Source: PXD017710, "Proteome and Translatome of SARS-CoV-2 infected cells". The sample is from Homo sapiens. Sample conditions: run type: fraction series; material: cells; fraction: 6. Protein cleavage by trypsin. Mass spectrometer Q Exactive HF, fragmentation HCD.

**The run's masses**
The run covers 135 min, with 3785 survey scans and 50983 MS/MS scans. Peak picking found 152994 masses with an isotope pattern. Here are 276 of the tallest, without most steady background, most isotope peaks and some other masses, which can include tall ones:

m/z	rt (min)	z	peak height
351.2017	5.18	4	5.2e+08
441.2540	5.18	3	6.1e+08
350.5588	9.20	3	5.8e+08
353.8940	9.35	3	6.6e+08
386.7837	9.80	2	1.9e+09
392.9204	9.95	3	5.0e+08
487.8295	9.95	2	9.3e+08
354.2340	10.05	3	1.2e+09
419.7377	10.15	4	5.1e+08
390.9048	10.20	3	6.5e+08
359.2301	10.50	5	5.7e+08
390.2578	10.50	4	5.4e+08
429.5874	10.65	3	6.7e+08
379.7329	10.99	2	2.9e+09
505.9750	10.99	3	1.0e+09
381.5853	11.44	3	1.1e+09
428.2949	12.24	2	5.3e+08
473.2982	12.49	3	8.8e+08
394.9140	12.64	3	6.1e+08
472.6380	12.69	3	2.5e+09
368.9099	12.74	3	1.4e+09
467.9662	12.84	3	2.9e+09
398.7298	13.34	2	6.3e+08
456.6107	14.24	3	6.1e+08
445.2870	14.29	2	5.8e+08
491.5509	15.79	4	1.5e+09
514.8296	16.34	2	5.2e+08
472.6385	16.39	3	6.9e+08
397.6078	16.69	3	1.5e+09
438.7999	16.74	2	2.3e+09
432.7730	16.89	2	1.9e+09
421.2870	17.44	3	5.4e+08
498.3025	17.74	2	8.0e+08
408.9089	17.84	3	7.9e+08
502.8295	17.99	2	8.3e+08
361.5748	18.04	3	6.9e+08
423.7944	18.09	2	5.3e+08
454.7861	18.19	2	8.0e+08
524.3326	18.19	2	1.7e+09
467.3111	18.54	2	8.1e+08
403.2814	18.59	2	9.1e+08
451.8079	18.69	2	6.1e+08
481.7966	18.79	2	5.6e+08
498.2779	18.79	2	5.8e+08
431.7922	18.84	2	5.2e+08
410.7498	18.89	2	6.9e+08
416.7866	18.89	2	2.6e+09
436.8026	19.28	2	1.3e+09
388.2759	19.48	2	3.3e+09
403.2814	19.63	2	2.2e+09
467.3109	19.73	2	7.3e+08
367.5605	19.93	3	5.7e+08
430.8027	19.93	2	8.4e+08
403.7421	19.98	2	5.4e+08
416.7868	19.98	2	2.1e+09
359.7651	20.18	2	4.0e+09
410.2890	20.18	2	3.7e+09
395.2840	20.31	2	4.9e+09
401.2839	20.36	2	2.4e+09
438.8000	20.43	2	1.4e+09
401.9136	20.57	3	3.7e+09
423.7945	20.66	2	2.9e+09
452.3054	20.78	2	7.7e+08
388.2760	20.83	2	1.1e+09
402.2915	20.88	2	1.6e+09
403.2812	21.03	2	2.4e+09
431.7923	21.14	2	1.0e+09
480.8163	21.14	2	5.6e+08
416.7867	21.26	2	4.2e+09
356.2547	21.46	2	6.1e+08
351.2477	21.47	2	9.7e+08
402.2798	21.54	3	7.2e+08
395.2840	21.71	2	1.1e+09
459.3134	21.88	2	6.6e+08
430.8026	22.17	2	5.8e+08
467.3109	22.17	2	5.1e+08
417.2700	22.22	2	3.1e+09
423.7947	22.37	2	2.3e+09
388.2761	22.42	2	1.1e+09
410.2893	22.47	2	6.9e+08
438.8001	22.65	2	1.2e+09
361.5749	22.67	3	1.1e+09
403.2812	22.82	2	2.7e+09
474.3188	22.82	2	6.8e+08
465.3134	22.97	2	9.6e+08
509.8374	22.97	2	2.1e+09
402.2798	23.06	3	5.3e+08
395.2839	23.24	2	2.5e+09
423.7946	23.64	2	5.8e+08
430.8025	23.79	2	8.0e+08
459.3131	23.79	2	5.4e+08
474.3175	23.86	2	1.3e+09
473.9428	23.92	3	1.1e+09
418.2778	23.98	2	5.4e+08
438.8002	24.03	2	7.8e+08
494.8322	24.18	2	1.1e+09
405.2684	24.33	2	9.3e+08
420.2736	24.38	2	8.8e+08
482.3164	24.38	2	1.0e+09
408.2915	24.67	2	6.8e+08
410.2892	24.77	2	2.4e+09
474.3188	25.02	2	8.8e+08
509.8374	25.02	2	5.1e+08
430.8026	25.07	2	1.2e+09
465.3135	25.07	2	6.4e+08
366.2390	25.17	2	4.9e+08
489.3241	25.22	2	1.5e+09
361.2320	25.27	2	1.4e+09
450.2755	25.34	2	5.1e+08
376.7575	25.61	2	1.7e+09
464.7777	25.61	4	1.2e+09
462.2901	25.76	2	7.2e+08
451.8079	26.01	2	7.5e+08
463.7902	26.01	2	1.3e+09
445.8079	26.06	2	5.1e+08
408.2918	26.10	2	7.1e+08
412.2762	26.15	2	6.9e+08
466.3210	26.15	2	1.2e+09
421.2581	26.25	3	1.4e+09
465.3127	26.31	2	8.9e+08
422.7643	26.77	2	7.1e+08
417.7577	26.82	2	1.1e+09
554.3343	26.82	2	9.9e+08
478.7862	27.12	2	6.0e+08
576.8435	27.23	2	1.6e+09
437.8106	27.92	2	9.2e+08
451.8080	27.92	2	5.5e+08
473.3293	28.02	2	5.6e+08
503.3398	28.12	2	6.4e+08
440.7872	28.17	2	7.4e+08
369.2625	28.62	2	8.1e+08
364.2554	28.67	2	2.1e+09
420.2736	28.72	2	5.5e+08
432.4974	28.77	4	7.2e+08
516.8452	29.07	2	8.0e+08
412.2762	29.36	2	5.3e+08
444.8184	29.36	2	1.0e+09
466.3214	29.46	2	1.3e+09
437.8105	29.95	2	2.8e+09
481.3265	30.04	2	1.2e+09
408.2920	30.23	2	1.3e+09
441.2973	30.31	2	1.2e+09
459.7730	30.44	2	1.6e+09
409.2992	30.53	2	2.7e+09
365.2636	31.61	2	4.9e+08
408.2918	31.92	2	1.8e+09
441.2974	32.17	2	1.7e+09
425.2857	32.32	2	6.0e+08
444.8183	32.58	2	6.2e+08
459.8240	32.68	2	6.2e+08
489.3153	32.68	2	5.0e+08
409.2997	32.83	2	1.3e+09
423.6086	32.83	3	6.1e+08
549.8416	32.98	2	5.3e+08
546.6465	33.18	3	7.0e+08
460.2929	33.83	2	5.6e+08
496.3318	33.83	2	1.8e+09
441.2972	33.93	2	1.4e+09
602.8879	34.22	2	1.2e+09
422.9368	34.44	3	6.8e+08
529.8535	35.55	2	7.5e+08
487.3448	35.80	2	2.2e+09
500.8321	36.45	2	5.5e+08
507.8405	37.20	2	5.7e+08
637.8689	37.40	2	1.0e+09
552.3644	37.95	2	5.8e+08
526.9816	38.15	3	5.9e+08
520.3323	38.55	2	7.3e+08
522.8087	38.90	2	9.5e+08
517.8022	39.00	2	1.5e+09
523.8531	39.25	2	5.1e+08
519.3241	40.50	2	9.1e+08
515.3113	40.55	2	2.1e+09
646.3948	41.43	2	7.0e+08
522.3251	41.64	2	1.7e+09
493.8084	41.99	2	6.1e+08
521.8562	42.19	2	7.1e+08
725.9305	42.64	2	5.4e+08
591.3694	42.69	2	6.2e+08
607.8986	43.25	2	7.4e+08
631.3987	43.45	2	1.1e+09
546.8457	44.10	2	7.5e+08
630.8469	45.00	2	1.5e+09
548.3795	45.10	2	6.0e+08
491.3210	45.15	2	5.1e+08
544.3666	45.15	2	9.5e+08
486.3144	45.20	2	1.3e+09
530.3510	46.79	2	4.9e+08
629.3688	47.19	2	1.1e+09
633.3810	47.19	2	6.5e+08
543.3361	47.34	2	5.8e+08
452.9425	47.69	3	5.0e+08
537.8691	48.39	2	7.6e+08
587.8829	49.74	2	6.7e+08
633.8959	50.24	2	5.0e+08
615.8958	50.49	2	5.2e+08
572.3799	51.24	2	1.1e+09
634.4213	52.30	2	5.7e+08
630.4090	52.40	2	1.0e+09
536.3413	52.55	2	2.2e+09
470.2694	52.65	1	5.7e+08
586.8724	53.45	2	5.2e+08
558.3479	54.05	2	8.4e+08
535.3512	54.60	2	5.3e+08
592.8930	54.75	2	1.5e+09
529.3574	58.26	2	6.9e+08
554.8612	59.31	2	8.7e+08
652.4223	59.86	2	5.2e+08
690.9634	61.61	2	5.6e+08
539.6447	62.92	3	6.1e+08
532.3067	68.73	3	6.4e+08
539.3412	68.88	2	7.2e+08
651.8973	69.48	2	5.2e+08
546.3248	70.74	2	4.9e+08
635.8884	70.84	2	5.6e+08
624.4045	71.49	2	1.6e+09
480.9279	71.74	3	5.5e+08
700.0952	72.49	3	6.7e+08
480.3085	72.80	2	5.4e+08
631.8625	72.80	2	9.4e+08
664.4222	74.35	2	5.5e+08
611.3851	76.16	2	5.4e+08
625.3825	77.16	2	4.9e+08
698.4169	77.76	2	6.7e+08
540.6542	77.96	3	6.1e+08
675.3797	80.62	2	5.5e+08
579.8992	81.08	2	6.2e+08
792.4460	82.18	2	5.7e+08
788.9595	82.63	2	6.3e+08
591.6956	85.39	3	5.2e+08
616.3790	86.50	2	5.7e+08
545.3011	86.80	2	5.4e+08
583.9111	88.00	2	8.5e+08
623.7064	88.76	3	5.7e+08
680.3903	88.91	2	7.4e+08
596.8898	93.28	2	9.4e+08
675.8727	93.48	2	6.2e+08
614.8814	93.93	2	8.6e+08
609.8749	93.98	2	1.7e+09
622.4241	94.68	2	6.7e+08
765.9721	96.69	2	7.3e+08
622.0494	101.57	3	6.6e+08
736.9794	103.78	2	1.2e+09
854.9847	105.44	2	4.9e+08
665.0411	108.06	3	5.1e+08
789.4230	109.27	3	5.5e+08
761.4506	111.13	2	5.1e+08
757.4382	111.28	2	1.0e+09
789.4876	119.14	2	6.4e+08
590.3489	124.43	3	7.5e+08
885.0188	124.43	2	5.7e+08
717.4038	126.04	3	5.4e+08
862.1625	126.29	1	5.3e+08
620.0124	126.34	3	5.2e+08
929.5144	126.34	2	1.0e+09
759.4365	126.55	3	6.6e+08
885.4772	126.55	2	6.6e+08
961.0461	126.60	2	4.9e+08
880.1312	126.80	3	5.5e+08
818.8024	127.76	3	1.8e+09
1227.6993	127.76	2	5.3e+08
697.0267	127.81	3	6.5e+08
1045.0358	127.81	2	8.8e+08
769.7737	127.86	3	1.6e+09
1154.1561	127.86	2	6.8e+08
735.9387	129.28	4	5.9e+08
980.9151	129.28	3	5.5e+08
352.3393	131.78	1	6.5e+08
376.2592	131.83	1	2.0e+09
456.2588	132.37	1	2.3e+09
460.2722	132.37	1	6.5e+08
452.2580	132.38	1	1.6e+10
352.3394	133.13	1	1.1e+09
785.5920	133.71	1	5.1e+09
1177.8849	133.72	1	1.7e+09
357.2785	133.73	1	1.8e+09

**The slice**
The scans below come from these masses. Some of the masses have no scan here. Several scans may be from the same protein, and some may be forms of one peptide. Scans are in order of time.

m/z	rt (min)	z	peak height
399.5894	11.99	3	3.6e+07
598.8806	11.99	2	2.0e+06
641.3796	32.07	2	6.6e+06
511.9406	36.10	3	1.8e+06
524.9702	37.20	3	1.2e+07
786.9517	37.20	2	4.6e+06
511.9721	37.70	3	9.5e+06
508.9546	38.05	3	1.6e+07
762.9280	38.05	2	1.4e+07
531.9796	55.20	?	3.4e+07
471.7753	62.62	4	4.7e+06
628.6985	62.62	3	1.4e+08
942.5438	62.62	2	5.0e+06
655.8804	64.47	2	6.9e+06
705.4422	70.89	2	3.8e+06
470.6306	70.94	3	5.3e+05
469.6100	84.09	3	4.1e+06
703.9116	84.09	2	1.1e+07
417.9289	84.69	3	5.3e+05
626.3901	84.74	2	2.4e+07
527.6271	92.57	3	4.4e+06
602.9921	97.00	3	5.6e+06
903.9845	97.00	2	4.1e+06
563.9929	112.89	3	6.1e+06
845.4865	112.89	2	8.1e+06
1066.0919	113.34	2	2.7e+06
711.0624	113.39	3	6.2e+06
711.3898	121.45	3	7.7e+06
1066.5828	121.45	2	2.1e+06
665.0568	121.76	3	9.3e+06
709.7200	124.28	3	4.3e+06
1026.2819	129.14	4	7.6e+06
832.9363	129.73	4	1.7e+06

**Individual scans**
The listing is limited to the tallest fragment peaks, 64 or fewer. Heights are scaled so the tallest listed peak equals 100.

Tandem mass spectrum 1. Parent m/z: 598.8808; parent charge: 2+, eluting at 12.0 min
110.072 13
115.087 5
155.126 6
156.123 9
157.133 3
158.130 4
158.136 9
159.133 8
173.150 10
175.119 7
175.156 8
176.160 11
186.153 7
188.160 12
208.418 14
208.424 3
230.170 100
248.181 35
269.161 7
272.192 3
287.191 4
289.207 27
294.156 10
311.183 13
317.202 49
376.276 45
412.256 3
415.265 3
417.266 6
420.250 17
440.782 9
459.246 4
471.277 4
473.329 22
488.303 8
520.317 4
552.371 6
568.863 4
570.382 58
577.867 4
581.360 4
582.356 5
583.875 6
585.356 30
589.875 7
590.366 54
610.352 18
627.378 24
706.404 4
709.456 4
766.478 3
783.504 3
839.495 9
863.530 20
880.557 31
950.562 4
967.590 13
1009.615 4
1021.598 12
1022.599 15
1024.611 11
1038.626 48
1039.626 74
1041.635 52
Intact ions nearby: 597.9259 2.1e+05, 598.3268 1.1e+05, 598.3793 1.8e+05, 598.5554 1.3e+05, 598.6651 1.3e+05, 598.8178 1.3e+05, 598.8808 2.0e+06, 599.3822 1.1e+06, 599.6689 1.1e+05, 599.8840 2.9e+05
What it could be:
1. [+229.1629]-SPGRPPK[+229.1629]	0.99
Matched peaks: 230.17 = intact tag, 289.21 = a1, 311.18 = int PGR, 317.20 = b1, 376.28 = y1, 440.78 = y6++, 471.28 = b3, 473.33 = y2, 552.37 = y3-H2O, 570.38 = y3, 589.88 = prec-H2O++, 590.37 = prec-NH3++, 610.35 = b4-NH3, 627.38 = b4, 709.46 = y4-NH3, 766.48 = y5-NH3, 783.50 = y5, 863.53 = y6-NH3, 880.56 = y6

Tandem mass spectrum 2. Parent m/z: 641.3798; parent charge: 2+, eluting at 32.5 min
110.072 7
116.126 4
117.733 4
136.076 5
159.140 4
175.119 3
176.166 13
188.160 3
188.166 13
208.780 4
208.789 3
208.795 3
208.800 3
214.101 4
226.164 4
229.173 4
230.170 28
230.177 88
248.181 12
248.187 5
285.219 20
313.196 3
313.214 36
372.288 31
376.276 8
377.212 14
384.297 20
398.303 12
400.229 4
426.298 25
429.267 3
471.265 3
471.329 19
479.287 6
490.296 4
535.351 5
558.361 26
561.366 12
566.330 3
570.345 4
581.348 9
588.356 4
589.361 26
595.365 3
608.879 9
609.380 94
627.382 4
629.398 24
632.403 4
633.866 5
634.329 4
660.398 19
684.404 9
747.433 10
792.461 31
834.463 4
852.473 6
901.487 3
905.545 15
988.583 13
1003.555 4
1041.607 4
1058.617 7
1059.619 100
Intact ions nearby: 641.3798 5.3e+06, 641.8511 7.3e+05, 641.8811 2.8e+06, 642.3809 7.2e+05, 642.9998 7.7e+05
What it could be: no reliable match

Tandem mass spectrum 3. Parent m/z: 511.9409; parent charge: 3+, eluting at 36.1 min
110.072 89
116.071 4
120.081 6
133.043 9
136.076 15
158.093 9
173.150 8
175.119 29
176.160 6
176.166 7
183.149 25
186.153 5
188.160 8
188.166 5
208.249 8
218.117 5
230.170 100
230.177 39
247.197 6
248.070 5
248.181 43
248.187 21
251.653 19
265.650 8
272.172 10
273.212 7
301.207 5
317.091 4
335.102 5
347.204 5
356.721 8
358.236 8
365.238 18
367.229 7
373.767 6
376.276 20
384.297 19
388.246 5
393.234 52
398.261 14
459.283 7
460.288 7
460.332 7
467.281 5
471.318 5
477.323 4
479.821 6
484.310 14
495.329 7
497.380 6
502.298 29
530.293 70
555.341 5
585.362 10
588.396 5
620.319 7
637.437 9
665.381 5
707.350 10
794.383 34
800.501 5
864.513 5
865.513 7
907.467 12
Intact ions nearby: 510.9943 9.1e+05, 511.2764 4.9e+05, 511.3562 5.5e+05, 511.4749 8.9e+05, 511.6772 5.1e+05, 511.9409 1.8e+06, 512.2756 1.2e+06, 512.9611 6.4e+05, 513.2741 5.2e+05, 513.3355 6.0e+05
What it could be:
1. [+229.1629]-YHPLSSC[+57.0215]LTAR	0.99
Matched peaks: 110.07 = H immonium, 133.04 = C(cam) immonium, 136.08 = Y immonium, 158.09 = y1-NH3, 175.12 = y1, 230.17 = intact tag, 248.07 = int SC[+57.0215], 265.65 = b2++, 317.09 = int SSC[+57.0215]-H2O, 335.10 = int SSC[+57.0215], 347.20 = y3, 365.24 = a1, 393.23 = b1, 460.29 = y4, 502.30 = a2, 530.29 = b2, 620.32 = y5, 707.35 = y6, 794.38 = y7, 907.47 = y8

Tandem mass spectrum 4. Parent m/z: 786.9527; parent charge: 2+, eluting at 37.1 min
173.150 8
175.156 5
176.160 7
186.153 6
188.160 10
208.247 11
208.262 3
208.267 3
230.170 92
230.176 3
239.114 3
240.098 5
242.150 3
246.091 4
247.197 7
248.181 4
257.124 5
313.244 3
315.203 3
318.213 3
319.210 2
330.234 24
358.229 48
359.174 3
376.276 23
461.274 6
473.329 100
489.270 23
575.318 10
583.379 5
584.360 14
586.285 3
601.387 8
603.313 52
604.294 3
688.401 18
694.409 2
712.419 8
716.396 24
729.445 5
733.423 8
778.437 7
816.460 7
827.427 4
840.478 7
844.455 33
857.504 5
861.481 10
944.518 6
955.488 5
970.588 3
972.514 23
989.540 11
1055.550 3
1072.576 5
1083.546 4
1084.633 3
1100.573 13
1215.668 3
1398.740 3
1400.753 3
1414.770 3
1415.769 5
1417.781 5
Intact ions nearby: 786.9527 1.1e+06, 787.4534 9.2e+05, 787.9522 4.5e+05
What it could be:
1. [+229.1629]-QMNLQQQPK[+229.1629]	0.99
Matched peaks: 230.17 = intact tag, 242.15 = int LQ, 246.09 = int MN, 257.12 = int QQ, 330.23 = a1, 358.23 = b1, 359.17 = int MNL, 376.28 = y1, 461.27 = a2, 473.33 = y2, 489.27 = b2, 575.32 = a3, 583.38 = y3-H2O, 584.36 = y3-NH3, 586.29 = b3-NH3, 601.39 = y3, 603.31 = b3, 688.40 = a4, 712.42 = y4-NH3, 716.40 = b4, 729.45 = y4, 778.44 = prec-NH3++, 816.46 = a5, 827.43 = b5-NH3, 840.48 = y5-NH3, 844.46 = b5, 857.50 = y5, 944.52 = a6, 955.49 = b6-NH3, 970.59 = y6, 972.51 = b6, 1072.58 = a7, 1083.55 = b7-NH3, 1084.63 = y7, 1100.57 = b7, 1215.67 = y8

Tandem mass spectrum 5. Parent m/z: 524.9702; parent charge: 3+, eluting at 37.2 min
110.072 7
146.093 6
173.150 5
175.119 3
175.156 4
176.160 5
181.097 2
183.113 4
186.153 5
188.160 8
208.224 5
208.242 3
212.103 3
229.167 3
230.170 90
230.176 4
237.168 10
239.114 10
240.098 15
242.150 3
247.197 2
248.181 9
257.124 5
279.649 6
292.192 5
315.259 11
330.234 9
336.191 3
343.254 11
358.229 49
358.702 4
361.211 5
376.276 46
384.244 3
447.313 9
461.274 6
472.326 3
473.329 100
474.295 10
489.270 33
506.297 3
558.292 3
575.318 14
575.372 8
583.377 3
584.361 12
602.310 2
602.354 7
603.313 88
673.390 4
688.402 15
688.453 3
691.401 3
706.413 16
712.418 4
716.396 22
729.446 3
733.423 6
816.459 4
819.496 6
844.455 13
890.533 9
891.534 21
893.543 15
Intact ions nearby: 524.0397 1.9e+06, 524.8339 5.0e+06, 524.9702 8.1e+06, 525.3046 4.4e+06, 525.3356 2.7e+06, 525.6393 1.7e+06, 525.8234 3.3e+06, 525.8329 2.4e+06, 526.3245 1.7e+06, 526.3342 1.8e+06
Same neutral mass as scan 4, in a different charge state and at about the same time. The peaks in common include scan 4's b1, b2, b3, b4, b5, y1, y2 and y4.
What it could be:
1. [+229.1629]-QMNLQQQPK[+229.1629]	0.99
Matched peaks: 230.17 = intact tag, 237.17 = y2++, 242.15 = int LQ, 257.12 = int QQ, 330.23 = a1, 358.23 = b1, 376.28 = y1, 461.27 = a2, 473.33 = y2, 489.27 = b2, 575.32 = a3, 583.38 = y3-H2O, 584.36 = y3-NH3, 603.31 = b3, 688.40 = a4, 712.42 = y4-NH3, 716.40 = b4, 729.45 = y4, 816.46 = a5, 844.46 = b5

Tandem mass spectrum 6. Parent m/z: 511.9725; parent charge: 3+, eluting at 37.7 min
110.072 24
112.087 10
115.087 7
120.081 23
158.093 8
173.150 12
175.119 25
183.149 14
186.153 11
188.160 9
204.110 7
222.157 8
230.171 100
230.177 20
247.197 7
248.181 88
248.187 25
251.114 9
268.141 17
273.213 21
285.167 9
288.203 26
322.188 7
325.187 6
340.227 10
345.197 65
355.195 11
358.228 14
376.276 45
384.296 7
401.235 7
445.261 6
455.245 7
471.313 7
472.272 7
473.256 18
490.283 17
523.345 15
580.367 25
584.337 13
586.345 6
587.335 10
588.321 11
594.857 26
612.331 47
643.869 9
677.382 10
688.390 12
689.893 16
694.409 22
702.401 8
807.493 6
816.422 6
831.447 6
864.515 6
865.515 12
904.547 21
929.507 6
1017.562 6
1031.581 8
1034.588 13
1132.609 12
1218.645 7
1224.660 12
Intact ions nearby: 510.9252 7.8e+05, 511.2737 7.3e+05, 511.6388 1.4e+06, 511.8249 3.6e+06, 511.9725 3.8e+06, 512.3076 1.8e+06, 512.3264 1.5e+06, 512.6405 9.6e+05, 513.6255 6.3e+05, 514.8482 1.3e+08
What it could be:
1. [+229.1629]-DQRPLNGFK[+229.1629] via the M+1 peak	0.99
Matched peaks: 112.09 = R-NH3 immonium, 120.08 = F immonium, 230.17 = intact tag, 325.19 = int PLN, 345.20 = b1, 355.20 = b4-NH3++, 376.28 = y1, 445.26 = a2, 455.25 = b2-H2O, 473.26 = b2, 523.35 = y2, 580.37 = y3, 586.35 = y8-NH3++, 594.86 = y8++, 612.33 = b3-NH3, 677.38 = y4-NH3, 694.41 = y4, 807.49 = y5, 904.55 = y6

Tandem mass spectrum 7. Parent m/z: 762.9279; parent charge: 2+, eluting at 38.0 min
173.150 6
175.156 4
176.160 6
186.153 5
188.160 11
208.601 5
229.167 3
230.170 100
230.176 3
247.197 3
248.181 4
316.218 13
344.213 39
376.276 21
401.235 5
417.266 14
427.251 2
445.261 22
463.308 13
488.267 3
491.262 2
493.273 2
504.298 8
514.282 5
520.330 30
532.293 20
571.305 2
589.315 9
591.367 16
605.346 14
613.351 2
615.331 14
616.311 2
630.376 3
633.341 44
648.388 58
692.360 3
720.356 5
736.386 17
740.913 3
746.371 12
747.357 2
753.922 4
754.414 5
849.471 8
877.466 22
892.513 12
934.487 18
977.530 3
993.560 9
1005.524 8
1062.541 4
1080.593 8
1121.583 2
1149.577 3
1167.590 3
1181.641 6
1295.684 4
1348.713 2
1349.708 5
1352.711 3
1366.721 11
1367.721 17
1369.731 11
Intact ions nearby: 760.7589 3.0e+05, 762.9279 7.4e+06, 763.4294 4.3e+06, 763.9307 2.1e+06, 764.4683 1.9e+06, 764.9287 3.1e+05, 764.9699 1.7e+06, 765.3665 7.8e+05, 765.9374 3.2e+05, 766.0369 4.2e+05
What it could be:
1. [+229.1629]-NTSTMIGAGSK[+229.1629]	0.99
Matched peaks: 230.17 = intact tag, 316.22 = a1, 344.21 = b1, 376.28 = y1, 417.27 = a2, 427.25 = b2-H2O, 445.26 = b2, 463.31 = y2, 504.30 = a3, 514.28 = b3-H2O, 520.33 = y3, 532.29 = b3, 591.37 = y4, 605.35 = a4, 615.33 = b4-H2O, 616.31 = b4-NH3, 630.38 = y5-H2O, 633.34 = b4, 648.39 = y5, 746.37 = b5-H2O, 747.36 = b5-NH3, 753.92 = prec-H2O++, 754.41 = prec-NH3++, 849.47 = a6, 877.47 = b6, 892.51 = y7, 934.49 = b7, 977.53 = a8, 993.56 = y8, 1005.52 = b8, 1062.54 = b9, 1080.59 = y9, 1121.58 = a10, 1149.58 = b10, 1181.64 = y10

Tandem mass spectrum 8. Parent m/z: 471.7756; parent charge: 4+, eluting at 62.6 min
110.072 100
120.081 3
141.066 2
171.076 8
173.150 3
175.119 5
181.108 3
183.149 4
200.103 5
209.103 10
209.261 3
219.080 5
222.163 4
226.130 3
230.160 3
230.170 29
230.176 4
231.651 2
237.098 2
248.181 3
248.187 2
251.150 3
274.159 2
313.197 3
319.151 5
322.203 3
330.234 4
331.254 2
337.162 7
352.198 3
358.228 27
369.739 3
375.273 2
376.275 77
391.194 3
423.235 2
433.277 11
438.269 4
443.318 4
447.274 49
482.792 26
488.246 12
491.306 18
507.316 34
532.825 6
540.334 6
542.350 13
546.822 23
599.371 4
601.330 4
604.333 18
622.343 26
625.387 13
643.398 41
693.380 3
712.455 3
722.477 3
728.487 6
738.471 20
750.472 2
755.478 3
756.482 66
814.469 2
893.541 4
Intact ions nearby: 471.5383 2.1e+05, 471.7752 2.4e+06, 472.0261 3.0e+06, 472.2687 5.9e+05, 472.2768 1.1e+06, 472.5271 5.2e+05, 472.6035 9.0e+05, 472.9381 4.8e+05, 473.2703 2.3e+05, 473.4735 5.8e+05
What it could be:
1. [+229.1629]-QIATLHAQVADMK[+229.1629]	0.99
Matched peaks: 110.07 = H immonium, 181.11 = int HA-CO, 200.10 = int AQ, 209.10 = int HA, 230.17 = intact tag, 251.15 = int LH, 330.23 = a1, 337.16 = int HAQ, 352.20 = int TLH, 358.23 = b1, 376.28 = y1, 423.24 = int ATLH, 438.27 = b6-H2O++, 443.32 = a2, 447.27 = b6++, 482.79 = b7++, 507.32 = y2, 542.35 = b3, 546.82 = b8++, 604.33 = y3-H2O, 622.34 = y3, 625.39 = b4-H2O, 643.40 = b4, 693.38 = y4, 728.49 = a5, 738.47 = b5-H2O, 756.48 = b5, 893.54 = b6

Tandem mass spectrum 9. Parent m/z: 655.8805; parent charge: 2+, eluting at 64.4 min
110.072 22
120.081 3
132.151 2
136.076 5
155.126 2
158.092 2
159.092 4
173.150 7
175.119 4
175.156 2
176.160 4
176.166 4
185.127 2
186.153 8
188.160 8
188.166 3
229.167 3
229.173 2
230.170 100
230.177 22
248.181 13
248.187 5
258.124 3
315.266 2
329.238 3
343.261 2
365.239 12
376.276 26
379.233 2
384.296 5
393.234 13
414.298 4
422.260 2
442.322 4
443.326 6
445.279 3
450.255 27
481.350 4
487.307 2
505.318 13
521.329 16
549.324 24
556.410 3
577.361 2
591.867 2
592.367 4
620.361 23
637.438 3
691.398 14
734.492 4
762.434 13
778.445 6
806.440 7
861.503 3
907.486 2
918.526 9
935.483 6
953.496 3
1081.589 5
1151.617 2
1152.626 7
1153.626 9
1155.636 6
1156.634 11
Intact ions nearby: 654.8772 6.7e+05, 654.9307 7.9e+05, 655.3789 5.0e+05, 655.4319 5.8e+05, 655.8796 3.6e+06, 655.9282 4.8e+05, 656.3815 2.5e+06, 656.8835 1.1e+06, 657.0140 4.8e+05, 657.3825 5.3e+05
What it could be:
1. [+229.1629]-YGVAWEK[+229.1629]	0.99
Matched peaks: 136.08 = Y immonium, 159.09 = W immonium, 230.17 = intact tag, 258.12 = int AW, 365.24 = a1, 376.28 = y1, 393.23 = b1, 422.26 = a2, 450.26 = b2, 487.31 = y2-H2O, 505.32 = y2, 521.33 = a3, 549.32 = b3, 592.37 = a4, 620.36 = b4, 691.40 = y3, 762.43 = y4, 778.45 = a5, 806.44 = b5, 861.50 = y5, 907.49 = a6, 918.53 = y6, 935.48 = b6

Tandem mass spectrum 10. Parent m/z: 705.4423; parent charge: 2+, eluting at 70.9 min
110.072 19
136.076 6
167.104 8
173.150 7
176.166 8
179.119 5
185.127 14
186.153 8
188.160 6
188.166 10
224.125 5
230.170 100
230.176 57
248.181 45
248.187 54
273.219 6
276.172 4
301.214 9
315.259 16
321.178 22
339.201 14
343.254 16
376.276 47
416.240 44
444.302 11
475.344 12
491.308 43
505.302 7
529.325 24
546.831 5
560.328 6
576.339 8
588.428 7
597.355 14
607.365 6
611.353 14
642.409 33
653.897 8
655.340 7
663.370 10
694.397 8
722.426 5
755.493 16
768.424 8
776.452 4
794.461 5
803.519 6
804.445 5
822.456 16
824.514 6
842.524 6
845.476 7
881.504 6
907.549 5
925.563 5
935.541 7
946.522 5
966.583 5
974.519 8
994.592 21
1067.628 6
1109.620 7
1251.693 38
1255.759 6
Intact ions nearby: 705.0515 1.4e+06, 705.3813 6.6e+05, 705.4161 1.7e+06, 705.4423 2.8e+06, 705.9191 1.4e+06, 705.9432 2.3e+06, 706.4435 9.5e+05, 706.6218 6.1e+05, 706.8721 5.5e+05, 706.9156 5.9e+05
What it could be:
1. [+229.1629]-ITYSQIVK[+229.1629]	0.99
Matched peaks: 136.08 = Y immonium, 230.17 = intact tag, 315.26 = a1, 343.25 = b1, 376.28 = y1, 444.30 = b2, 475.34 = y2, 588.43 = y3, 607.37 = b3, 694.40 = b4, 794.46 = a5, 803.52 = y5, 804.45 = b5-H2O, 822.46 = b5, 907.55 = a6, 935.54 = b6, 966.58 = y6, 1067.63 = y7

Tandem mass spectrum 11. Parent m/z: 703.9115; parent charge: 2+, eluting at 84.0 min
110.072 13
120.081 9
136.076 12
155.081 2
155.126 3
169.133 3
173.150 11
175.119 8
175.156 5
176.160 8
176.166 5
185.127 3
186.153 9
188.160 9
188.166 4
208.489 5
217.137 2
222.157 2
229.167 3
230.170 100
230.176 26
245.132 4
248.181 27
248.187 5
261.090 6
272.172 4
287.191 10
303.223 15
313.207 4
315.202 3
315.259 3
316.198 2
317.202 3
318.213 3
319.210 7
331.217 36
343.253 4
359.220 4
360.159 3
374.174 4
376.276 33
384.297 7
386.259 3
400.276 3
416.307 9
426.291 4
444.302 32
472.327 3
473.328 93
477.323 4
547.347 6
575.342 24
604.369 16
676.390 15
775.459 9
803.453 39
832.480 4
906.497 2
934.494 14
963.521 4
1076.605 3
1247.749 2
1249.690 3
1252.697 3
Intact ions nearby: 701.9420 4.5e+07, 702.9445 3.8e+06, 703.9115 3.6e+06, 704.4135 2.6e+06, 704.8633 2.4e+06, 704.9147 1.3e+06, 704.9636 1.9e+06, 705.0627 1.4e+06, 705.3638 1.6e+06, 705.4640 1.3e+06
What it could be:
1. [+229.1629]-TLMEVMPK[+229.1629]	0.99
Matched peaks: 217.14 = int LM-CO, 230.17 = intact tag, 245.13 = int LM, 261.09 = int ME, 303.22 = a1, 331.22 = b1, 360.16 = int MEV, 374.17 = int LME, 376.28 = y1, 416.31 = a2, 426.29 = b2-H2O, 444.30 = b2, 473.33 = y2, 547.35 = a3, 575.34 = b3, 604.37 = y3, 775.46 = a5, 803.45 = b5, 832.48 = y5, 906.50 = a6, 934.49 = b6, 963.52 = y6, 1076.61 = y7

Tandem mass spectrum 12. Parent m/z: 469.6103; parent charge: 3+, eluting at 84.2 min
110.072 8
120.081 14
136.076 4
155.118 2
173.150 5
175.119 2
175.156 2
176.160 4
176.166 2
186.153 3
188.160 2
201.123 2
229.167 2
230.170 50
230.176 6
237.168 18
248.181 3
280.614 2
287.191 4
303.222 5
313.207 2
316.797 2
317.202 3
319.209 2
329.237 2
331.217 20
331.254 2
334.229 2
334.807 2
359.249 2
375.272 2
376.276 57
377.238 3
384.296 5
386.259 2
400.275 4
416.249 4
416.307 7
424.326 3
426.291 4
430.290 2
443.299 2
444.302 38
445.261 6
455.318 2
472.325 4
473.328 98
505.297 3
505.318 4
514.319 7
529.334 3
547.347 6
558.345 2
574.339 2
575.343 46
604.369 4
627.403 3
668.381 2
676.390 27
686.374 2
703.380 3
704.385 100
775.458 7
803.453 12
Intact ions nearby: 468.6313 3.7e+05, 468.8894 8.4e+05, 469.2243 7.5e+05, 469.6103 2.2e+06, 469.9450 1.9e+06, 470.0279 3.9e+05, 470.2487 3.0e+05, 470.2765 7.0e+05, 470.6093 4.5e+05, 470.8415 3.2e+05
Same neutral mass as scan 11, in a different charge state and at about the same time. The peaks in common include scan 11's b1, b2, b3, b5, y1, y2 and y3.
What it could be:
1. [+229.1629]-TLMEVMPK[+229.1629]	0.99
Matched peaks: 230.17 = intact tag, 237.17 = y2++, 303.22 = a1, 331.22 = b1, 359.25 = y1-NH3, 376.28 = y1, 416.31 = a2, 426.29 = b2-H2O, 444.30 = b2, 455.32 = y2-H2O, 473.33 = y2, 547.35 = a3, 575.34 = b3, 604.37 = y3, 676.39 = a4, 686.37 = b4-H2O, 704.39 = b4, 775.46 = a5, 803.45 = b5

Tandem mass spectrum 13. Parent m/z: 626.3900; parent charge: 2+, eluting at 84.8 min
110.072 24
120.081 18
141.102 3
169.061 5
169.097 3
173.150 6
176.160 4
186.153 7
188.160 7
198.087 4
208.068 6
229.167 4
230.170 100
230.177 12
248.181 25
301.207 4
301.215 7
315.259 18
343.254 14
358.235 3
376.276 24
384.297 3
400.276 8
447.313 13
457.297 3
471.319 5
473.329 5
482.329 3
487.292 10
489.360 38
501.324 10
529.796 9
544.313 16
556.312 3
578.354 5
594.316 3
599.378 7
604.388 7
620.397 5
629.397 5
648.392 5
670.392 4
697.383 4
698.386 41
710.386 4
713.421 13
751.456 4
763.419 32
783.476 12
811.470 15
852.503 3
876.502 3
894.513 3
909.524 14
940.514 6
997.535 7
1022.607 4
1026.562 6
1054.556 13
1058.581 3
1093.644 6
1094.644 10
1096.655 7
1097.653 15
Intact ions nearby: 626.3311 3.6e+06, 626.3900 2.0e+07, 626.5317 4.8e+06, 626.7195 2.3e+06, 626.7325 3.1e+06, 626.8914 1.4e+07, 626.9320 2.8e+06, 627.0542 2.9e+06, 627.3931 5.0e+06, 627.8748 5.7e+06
What it could be:
1. [+229.1629]-IGTFDLK[+229.1629]	0.99
Matched peaks: 120.08 = F immonium, 230.17 = intact tag, 315.26 = a1, 343.25 = b1, 376.28 = y1, 400.28 = b2, 473.33 = a3, 489.36 = y2, 501.32 = b3, 604.39 = y3, 620.40 = a4, 648.39 = b4, 751.46 = y4, 763.42 = b5, 852.50 = y5, 876.50 = b6, 909.52 = y6

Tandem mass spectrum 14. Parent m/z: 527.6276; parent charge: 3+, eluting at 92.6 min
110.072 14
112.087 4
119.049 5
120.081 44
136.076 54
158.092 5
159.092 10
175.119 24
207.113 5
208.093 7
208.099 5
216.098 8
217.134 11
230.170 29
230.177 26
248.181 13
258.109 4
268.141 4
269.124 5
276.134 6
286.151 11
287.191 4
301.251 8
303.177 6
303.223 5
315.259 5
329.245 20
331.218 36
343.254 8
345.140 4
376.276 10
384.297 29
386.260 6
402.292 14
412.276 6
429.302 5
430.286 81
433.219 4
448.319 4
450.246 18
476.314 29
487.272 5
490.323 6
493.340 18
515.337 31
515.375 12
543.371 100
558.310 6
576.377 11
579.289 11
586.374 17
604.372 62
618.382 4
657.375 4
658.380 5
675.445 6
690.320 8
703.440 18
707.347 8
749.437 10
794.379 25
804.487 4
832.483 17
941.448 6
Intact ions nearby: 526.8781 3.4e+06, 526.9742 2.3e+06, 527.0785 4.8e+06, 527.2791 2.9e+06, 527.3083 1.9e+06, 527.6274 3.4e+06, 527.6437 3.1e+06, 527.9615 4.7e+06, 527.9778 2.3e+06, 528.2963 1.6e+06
What it could be:
1. [+229.1629]-TVLPFSQEFQR	0.99
Matched peaks: 112.09 = R-NH3 immonium, 120.08 = F immonium, 158.09 = y1-NH3, 175.12 = y1, 216.10 = int SQ, 230.17 = intact tag, 258.11 = int QE, 276.13 = int FQ, 286.15 = y2-NH3, 303.18 = y2, 303.22 = a1, 331.22 = b1, 345.14 = int SQE, 402.29 = a2, 412.28 = b2-H2O, 430.29 = b2, 433.22 = y3-NH3, 450.25 = y3, 515.38 = a3, 543.37 = b3, 579.29 = y4, 690.32 = y5-NH3, 707.35 = y5, 794.38 = y6, 941.45 = y7

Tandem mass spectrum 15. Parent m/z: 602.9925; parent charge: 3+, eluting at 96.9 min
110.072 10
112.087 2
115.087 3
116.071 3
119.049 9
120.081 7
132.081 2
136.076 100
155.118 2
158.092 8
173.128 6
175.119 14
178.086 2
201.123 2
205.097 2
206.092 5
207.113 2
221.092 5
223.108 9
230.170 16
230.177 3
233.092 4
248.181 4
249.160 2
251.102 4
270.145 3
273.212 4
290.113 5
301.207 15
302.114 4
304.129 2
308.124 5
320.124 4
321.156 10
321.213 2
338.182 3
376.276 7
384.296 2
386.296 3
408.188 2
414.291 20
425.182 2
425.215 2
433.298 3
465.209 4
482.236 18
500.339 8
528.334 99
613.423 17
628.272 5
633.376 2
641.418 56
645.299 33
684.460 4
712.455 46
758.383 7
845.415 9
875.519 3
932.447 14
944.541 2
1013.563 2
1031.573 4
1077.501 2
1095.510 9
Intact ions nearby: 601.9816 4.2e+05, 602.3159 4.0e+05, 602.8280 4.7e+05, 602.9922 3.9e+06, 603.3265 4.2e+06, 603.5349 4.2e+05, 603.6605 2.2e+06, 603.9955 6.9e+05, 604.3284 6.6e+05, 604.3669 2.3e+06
What it could be:
1. [+229.1629]-ALNLAYSSIYGSYR	0.99
Matched peaks: 112.09 = R-NH3 immonium, 136.08 = Y immonium, 158.09 = y1-NH3, 173.13 = int SI-CO, 175.12 = y1, 201.12 = int SI, 221.09 = int YG, 223.11 = int YS-CO, 230.17 = intact tag, 233.09 = int YS-H2O, 251.10 = int YS, 273.21 = a1, 290.11 = int YGS-H2O, 301.21 = b1, 308.12 = int YGS, 321.16 = y2-NH3, 338.18 = y2, 386.30 = a2, 408.19 = y3-NH3, 414.29 = b2, 425.22 = y3, 465.21 = y4-NH3, 482.24 = y4, 500.34 = a3, 528.33 = b3, 613.42 = a4, 628.27 = y5-NH3, 641.42 = b4, 645.30 = y5, 684.46 = a5, 712.46 = b5, 758.38 = y6, 845.42 = y7, 875.52 = b6, 932.45 = y8, 944.54 = b7-H2O, 1031.57 = b8-H2O, 1077.50 = y9-H2O, 1095.51 = y9

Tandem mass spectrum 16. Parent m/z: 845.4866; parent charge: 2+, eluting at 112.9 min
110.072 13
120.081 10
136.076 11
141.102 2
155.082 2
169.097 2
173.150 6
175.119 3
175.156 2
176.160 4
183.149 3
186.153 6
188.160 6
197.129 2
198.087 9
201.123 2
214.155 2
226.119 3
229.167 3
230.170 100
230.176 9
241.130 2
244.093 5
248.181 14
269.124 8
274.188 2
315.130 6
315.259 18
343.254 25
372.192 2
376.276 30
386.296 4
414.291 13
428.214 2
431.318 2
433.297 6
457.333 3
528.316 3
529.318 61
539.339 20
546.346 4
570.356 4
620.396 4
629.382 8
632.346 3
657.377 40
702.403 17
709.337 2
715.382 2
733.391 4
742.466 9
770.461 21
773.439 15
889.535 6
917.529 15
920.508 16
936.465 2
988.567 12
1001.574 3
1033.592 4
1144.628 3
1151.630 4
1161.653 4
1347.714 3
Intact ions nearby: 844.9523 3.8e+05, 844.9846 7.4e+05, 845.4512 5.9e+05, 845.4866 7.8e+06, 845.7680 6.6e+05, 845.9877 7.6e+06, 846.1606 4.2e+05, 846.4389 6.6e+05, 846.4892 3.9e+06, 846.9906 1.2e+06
What it could be:
1. [+229.1629]-LADQIFAYYK[+229.1629]	0.99
Matched peaks: 120.08 = F immonium, 136.08 = Y immonium, 230.17 = intact tag, 244.09 = int DQ, 315.13 = int ADQ, 315.26 = a1, 343.25 = b1, 376.28 = y1, 386.30 = a2, 414.29 = b2, 428.21 = int ADQI, 529.32 = b3, 539.34 = y2, 629.38 = a4, 657.38 = b4, 702.40 = y3, 742.47 = a5, 770.46 = b5, 773.44 = y4, 889.54 = a6, 917.53 = b6, 920.51 = y5, 988.57 = b7, 1033.59 = y6, 1144.63 = y7-NH3, 1151.63 = b8, 1161.65 = y7, 1347.71 = y9

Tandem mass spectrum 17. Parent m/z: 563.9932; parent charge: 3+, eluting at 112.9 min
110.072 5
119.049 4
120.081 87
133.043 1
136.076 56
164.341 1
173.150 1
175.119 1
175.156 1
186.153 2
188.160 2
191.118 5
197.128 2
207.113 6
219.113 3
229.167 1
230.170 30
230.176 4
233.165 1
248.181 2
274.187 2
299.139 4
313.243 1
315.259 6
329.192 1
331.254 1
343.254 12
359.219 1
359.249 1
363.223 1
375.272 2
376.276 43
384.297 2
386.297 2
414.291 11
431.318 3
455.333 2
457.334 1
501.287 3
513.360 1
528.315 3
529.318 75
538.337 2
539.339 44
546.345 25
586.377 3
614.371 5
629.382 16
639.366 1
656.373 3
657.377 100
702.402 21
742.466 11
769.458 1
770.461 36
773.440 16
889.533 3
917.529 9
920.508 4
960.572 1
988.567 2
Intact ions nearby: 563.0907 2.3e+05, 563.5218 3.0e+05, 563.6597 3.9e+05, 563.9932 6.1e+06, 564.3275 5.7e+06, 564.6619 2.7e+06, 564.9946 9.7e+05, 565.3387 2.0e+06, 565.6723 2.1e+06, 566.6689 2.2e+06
Same neutral mass as scan 16, in a different charge state and at about the same time. Shared peaks include that scan's b5, b6, b7, y1, y2, y3, y4 and y5.
What it could be:
1. [+229.1629]-LADQIFAYYK[+229.1629]	0.99
Matched peaks: 120.08 = F immonium, 136.08 = Y immonium, 191.12 = int FA-CO, 219.11 = int FA, 230.17 = intact tag, 315.26 = a1, 343.25 = b1, 359.25 = y1-NH3, 376.28 = y1, 386.30 = a2, 414.29 = b2, 529.32 = b3, 539.34 = y2, 629.38 = a4, 639.37 = b4-H2O, 657.38 = b4, 702.40 = y3, 742.47 = a5, 770.46 = b5, 773.44 = y4, 889.53 = a6, 917.53 = b6, 920.51 = y5, 960.57 = a7, 988.57 = b7

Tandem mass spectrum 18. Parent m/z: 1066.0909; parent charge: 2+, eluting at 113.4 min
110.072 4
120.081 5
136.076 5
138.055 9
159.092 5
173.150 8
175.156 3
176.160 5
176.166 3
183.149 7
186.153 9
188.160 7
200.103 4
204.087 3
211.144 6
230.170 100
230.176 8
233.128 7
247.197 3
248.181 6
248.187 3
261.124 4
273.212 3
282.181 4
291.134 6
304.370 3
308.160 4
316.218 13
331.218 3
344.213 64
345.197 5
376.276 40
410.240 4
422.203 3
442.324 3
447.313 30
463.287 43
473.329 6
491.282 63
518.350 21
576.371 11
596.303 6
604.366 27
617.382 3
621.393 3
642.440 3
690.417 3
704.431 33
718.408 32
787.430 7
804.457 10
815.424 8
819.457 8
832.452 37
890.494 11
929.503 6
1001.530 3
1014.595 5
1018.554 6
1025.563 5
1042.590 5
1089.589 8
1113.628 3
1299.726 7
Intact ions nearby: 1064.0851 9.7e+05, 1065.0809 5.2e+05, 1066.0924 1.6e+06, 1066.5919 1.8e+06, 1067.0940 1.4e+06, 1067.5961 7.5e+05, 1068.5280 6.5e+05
What it could be:
1. [+229.1629]-NFINNPLAQADWAAK[+229.1629]	0.99
Matched peaks: 120.08 = F immonium, 159.09 = W immonium, 183.15 = int PL-CO, 200.10 = int AQ, 211.14 = int PL, 230.17 = intact tag, 282.18 = int PLA, 316.22 = a1, 344.21 = b1, 376.28 = y1, 410.24 = int PLAQ, 447.31 = y2, 463.29 = a2, 491.28 = b2, 518.35 = y3, 576.37 = a3, 596.30 = int PLAQAD, 604.37 = b3, 690.42 = a4, 704.43 = y4, 718.41 = b4, 804.46 = a5, 815.42 = b5-NH3, 819.46 = y5, 832.45 = b5, 890.49 = y6, 929.50 = b6, 1001.53 = y7-NH3, 1014.60 = a7, 1018.55 = y7, 1025.56 = b7-NH3, 1042.59 = b7, 1089.59 = y8, 1113.63 = b8, 1299.73 = y10

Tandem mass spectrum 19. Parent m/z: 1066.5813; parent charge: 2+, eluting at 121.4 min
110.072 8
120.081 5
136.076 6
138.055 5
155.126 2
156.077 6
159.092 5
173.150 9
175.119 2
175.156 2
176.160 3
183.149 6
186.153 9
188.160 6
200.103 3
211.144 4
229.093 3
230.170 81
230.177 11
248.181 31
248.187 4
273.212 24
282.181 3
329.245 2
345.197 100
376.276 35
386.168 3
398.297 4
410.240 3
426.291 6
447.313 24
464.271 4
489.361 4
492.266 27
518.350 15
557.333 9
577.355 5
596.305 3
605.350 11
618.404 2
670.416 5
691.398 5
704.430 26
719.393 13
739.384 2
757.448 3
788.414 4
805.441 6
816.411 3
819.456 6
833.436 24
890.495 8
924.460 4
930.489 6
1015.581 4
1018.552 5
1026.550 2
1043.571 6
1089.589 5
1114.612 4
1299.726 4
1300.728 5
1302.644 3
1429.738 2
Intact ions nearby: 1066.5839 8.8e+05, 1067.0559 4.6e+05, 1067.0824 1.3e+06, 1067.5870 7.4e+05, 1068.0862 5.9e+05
Relative to scan 18, the neutral mass is about 0.98 Da heavier. Shared peaks include that scan's y2, y3, y4, y5, y6, y7, y8 and y10. Moved by the same mass: that scan's b1 to 345.20, b2 to 492.27, b3 to 605.35, b4 to 719.39, b5 to 833.44.
What it could be:
1. [+229.1629]-N[+0.9840]FINNPLAQADWAAK[+229.1629]	0.99
Matched peaks: 120.08 = F immonium, 159.09 = W immonium, 183.15 = int PL-CO, 200.10 = int AQ, 211.14 = int PL, 229.09 = int NN, 230.17 = intact tag, 282.18 = int PLA, 345.20 = b1, 376.28 = y1, 386.17 = int AQAD, 410.24 = int PLAQ, 447.31 = y2, 464.27 = a2, 492.27 = b2, 518.35 = y3, 577.36 = a3, 596.31 = int PLAQAD, 605.35 = b3, 691.40 = a4, 704.43 = y4, 719.39 = b4, 805.44 = a5, 816.41 = b5-NH3, 819.46 = y5, 833.44 = b5, 890.50 = y6, 930.49 = b6, 1015.58 = a7, 1018.55 = y7, 1026.55 = b7-NH3, 1043.57 = b7, 1089.59 = y8, 1114.61 = b8, 1299.73 = y10, 1300.73 = y10 M+1

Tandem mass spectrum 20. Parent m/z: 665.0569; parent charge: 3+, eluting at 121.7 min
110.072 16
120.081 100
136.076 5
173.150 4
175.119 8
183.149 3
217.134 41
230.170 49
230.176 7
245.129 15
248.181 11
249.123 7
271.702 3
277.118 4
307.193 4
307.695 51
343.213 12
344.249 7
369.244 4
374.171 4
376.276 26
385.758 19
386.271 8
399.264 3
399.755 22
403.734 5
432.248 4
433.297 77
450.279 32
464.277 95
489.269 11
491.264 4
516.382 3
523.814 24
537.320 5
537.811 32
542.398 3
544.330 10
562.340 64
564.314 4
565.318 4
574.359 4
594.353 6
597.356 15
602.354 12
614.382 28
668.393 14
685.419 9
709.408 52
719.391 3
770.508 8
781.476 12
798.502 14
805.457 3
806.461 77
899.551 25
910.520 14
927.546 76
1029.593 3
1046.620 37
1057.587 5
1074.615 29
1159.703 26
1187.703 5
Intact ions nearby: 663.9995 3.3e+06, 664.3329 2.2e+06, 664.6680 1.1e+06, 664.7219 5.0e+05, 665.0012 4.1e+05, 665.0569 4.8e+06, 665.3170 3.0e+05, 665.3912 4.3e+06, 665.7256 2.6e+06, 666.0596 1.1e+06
What it could be:
1. [+229.1629]-RIDALEFLPFEGK[+229.1629]	0.99
Matched peaks: 120.08 = F immonium, 217.13 = int PF-CO, 230.17 = intact tag, 245.13 = int PF, 249.12 = int EF-CO, 277.12 = int EF, 307.70 = b3++, 343.21 = b4++, 374.17 = int PFE, 376.28 = y1, 386.27 = b1, 399.76 = b5++, 403.73 = y5++, 433.30 = y2, 464.28 = b6++, 537.81 = b7++, 544.33 = y3-H2O, 562.34 = y3, 594.35 = b8++, 597.36 = b3-NH3, 614.38 = b3, 668.39 = b4-NH3, 685.42 = b4, 709.41 = y4, 770.51 = a5, 781.48 = b5-NH3, 798.50 = b5, 806.46 = y5, 899.55 = a6, 910.52 = b6-NH3, 927.55 = b6, 1046.62 = a7, 1057.59 = b7-NH3, 1074.62 = b7, 1159.70 = a8, 1187.70 = b8

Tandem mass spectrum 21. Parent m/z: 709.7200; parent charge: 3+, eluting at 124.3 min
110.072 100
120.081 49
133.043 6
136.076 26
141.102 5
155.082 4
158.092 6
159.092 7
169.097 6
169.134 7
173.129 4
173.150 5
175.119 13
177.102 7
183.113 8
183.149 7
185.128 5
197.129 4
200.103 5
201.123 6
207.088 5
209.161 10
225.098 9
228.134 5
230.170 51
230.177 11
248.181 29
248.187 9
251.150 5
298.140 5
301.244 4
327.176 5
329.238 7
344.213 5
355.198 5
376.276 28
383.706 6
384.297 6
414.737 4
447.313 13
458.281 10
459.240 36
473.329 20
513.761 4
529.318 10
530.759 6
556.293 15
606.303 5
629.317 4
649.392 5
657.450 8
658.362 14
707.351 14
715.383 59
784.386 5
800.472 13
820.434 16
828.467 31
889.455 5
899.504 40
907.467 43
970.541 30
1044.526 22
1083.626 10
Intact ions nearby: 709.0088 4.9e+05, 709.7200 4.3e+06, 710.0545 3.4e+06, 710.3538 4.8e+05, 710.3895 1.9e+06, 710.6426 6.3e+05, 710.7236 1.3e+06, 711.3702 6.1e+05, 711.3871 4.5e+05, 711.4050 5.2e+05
What it could be:
1. [+229.1629]-VEAEGLAALHSLTAC[+57.0215]LSR	0.99
Matched peaks: 110.07 = H immonium, 133.04 = C(cam) immonium, 158.09 = y1-NH3, 173.13 = int SL-CO, 175.12 = y1, 183.11 = int SL-H2O, 185.13 = int LA, 201.12 = int SL, 207.09 = int HS-H2O, 225.10 = int HS, 230.17 = intact tag, 251.15 = int LH, 301.24 = a1, 329.24 = b1, 458.28 = b2, 513.76 = y9-H2O++, 529.32 = b3, 606.30 = y5, 658.36 = b4, 707.35 = y6, 715.38 = b5, 800.47 = a6, 820.43 = y7, 828.47 = b6, 889.46 = y8-H2O, 899.50 = b7, 907.47 = y8, 970.54 = b8, 1044.53 = y9, 1083.63 = b9

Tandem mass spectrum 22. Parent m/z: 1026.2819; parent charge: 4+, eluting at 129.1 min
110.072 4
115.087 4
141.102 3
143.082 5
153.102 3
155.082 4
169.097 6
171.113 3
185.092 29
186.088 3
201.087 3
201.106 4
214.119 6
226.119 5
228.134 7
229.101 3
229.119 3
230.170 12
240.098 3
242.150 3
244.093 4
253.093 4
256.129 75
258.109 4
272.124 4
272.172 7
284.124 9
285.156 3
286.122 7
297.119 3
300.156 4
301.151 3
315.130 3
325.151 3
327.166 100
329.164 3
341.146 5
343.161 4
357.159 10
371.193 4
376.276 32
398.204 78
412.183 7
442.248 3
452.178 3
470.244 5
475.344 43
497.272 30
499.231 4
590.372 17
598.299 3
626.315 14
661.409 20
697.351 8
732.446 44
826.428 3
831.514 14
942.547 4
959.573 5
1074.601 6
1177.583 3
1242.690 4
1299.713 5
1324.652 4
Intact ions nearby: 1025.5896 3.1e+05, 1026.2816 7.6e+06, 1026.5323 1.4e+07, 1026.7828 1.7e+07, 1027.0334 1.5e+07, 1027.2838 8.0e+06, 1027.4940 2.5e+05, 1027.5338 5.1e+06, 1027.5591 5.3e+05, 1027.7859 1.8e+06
What it could be:
1. [+42.0106]-AAAAAVEAAAPMGALWGLVHDFVVGQQEGPADQVAADVK[+229.1629]	0.90
Matched peaks: 110.07 = H immonium, 115.09 = int AA-CO, 141.10 = int AP-CO, 143.08 = int AA, 155.08 = int GP, 169.10 = int AP, 171.11 = int AV, 185.09 = b2, 186.09 = int GQ, 201.09 = int EA, 201.11 = int PM-CO, 214.12 = int AAA, 226.12 = int GPA, 228.13 = a3, 229.10 = int PM, 229.12 = int VE, 230.17 = intact tag, 240.10 = int QE-H2O, 242.15 = int AAV, 244.09 = int DQ, 253.09 = int HD, 256.13 = b3, 258.11 = int QE, 272.12 = int EAA, 284.12 = int EGP, 285.16 = int VGQ, 286.12 = int PMG, 297.12 = int QEG-H2O, 300.16 = int AVE, 315.13 = int QEG, 327.17 = b4, 341.15 = int GPAD, 343.16 = int DQV, 357.16 = int APMG, 371.19 = int AAVE, 376.28 = y1, 398.20 = b5, 412.18 = int QEGP, 470.24 = int PMGAL, 475.34 = y2, 497.27 = b6, 499.23 = int VHDF, 590.37 = y3, 626.32 = b7, 661.41 = y4, 697.35 = b8, 732.45 = y5, 831.51 = y6, 942.55 = y7-NH3, 959.57 = y7, 1074.60 = y8, 1242.69 = y10, 1299.71 = y11

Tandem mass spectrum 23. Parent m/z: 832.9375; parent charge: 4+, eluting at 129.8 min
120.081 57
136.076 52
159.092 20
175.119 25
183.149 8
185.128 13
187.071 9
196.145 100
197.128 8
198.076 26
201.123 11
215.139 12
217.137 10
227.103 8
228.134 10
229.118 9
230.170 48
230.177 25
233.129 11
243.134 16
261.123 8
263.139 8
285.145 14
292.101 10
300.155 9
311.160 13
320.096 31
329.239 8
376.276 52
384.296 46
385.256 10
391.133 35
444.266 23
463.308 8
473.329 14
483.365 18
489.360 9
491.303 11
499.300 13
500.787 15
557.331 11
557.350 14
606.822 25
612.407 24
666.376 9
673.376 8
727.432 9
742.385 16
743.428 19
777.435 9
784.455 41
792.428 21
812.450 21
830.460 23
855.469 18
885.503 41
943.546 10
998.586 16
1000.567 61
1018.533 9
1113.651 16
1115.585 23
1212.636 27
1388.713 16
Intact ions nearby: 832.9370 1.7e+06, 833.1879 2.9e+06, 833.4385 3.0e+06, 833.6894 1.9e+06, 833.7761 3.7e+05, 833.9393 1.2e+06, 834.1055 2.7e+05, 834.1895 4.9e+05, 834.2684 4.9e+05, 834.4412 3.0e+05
What it could be:
1. [+229.1629]-VDIWSLGIMAIEMIEGEPPYLNENPLR	0.99
Matched peaks: 136.08 = Y immonium, 159.09 = W immonium, 175.12 = y1, 230.17 = intact tag, 300.16 = int IEG, 329.24 = b1, 385.26 = y3, 444.27 = b2, 499.30 = y4, 557.35 = b3, 606.82 = y10++, 742.39 = y6, 743.43 = b4, 812.45 = b5-H2O, 830.46 = b5, 855.47 = y7, 943.55 = b6, 1000.57 = b7, 1018.53 = y8, 1113.65 = b8, 1115.59 = y9, 1212.64 = y10

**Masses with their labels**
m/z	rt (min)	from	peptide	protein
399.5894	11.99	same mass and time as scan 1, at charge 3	[+229.1629]-SPGRPPK[+229.1629]	LBR
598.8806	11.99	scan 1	[+229.1629]-SPGRPPK[+229.1629]	LBR
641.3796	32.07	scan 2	not assigned	-
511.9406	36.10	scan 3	[+229.1629]-YHPLSSC[+57.0215]LTAR	MMS19
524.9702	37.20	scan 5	[+229.1629]-QMNLQQQPK[+229.1629]	PAK1 (or a close relative)
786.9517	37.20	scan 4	[+229.1629]-QMNLQQQPK[+229.1629]	PAK1 (or a close relative)
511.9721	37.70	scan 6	[+229.1629]-DQRPLNGFK[+229.1629] via the M+1 peak	MMS19
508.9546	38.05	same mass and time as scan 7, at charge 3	[+229.1629]-NTSTMIGAGSK[+229.1629]	PAK1
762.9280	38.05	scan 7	[+229.1629]-NTSTMIGAGSK[+229.1629]	PAK1
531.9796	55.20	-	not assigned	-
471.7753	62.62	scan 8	[+229.1629]-QIATLHAQVADMK[+229.1629]	MYH9
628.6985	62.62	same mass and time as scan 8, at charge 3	[+229.1629]-QIATLHAQVADMK[+229.1629]	MYH9
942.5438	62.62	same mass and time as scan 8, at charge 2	[+229.1629]-QIATLHAQVADMK[+229.1629]	MYH9
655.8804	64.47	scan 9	[+229.1629]-YGVAWEK[+229.1629]	LBR
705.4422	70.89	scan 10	[+229.1629]-ITYSQIVK[+229.1629]	CHML
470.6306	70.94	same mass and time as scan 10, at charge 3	[+229.1629]-ITYSQIVK[+229.1629]	CHML
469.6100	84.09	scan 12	[+229.1629]-TLMEVMPK[+229.1629]	CYFIP1
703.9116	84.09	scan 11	[+229.1629]-TLMEVMPK[+229.1629]	CYFIP1
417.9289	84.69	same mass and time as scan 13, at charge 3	[+229.1629]-IGTFDLK[+229.1629]	LBR
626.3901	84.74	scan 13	[+229.1629]-IGTFDLK[+229.1629]	LBR
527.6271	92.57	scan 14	[+229.1629]-TVLPFSQEFQR	CYFIP1
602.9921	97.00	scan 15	[+229.1629]-ALNLAYSSIYGSYR	CYFIP1
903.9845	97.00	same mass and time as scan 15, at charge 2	[+229.1629]-ALNLAYSSIYGSYR	CYFIP1
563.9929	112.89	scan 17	[+229.1629]-LADQIFAYYK[+229.1629]	CYFIP1 (or a close relative)
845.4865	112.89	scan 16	[+229.1629]-LADQIFAYYK[+229.1629]	CYFIP1 (or a close relative)
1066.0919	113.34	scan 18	[+229.1629]-NFINNPLAQADWAAK[+229.1629]	MYH9
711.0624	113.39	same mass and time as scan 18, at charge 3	[+229.1629]-NFINNPLAQADWAAK[+229.1629]	MYH9
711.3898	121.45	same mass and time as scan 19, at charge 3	[+229.1629]-N[+0.9840]FINNPLAQADWAAK[+229.1629]	MYH9
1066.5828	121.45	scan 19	[+229.1629]-N[+0.9840]FINNPLAQADWAAK[+229.1629]	MYH9
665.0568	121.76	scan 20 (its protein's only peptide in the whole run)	[+229.1629]-RIDALEFLPFEGK[+229.1629]	TRMT11 (rests on one peptide)
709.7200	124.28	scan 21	[+229.1629]-VEAEGLAALHSLTAC[+57.0215]LSR	MMS19
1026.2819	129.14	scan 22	[+42.0106]-AAAAAVEAAAPMGALWGLVHDFVVGQQEGPADQVAADVK[+229.1629]	MMS19
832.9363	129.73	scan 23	[+229.1629]-VDIWSLGIMAIEMIEGEPPYLNENPLR	PAK1

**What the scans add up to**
- Scans 1, 9 and 13: 3 peptides of Delta(14)-sterol reductase LBR (LBR, Q14739). These scans cover residues 86-92, 378-384 and 595-601 of its 615 residues.
- Scans 3, 6, 21 and 22: 4 peptides of MMS19 nucleotide excision repair protein homolog (MMS19, Q96T76). These scans cover residues 2-40, 317-334, 433-441 and 813-823 of its 1030 residues.
- Scans 4, 5, 7 and 23: 3 peptides of Serine/threonine-protein kinase PAK 1 (PAK1, Q13153). These scans cover residues 19-29, 300-308 and 445-471 of its 545 residues. 1 of the peptides could also come from a close relative.
- Scans 8, 18 and 19: 2 peptides of Myosin-9 (MYH9, P35579). These scans cover residues 15-29 and 1358-1370 of its 1960 residues.
- Scans 11, 12, 14, 15, 16 and 17: 4 peptides of Cytoplasmic FMR1-interacting protein 1 (CYFIP1, Q7L576). These scans cover residues 706-715, 867-877, 893-906 and 951-958 of its 1253 residues. 1 of the peptides could also come from a close relative.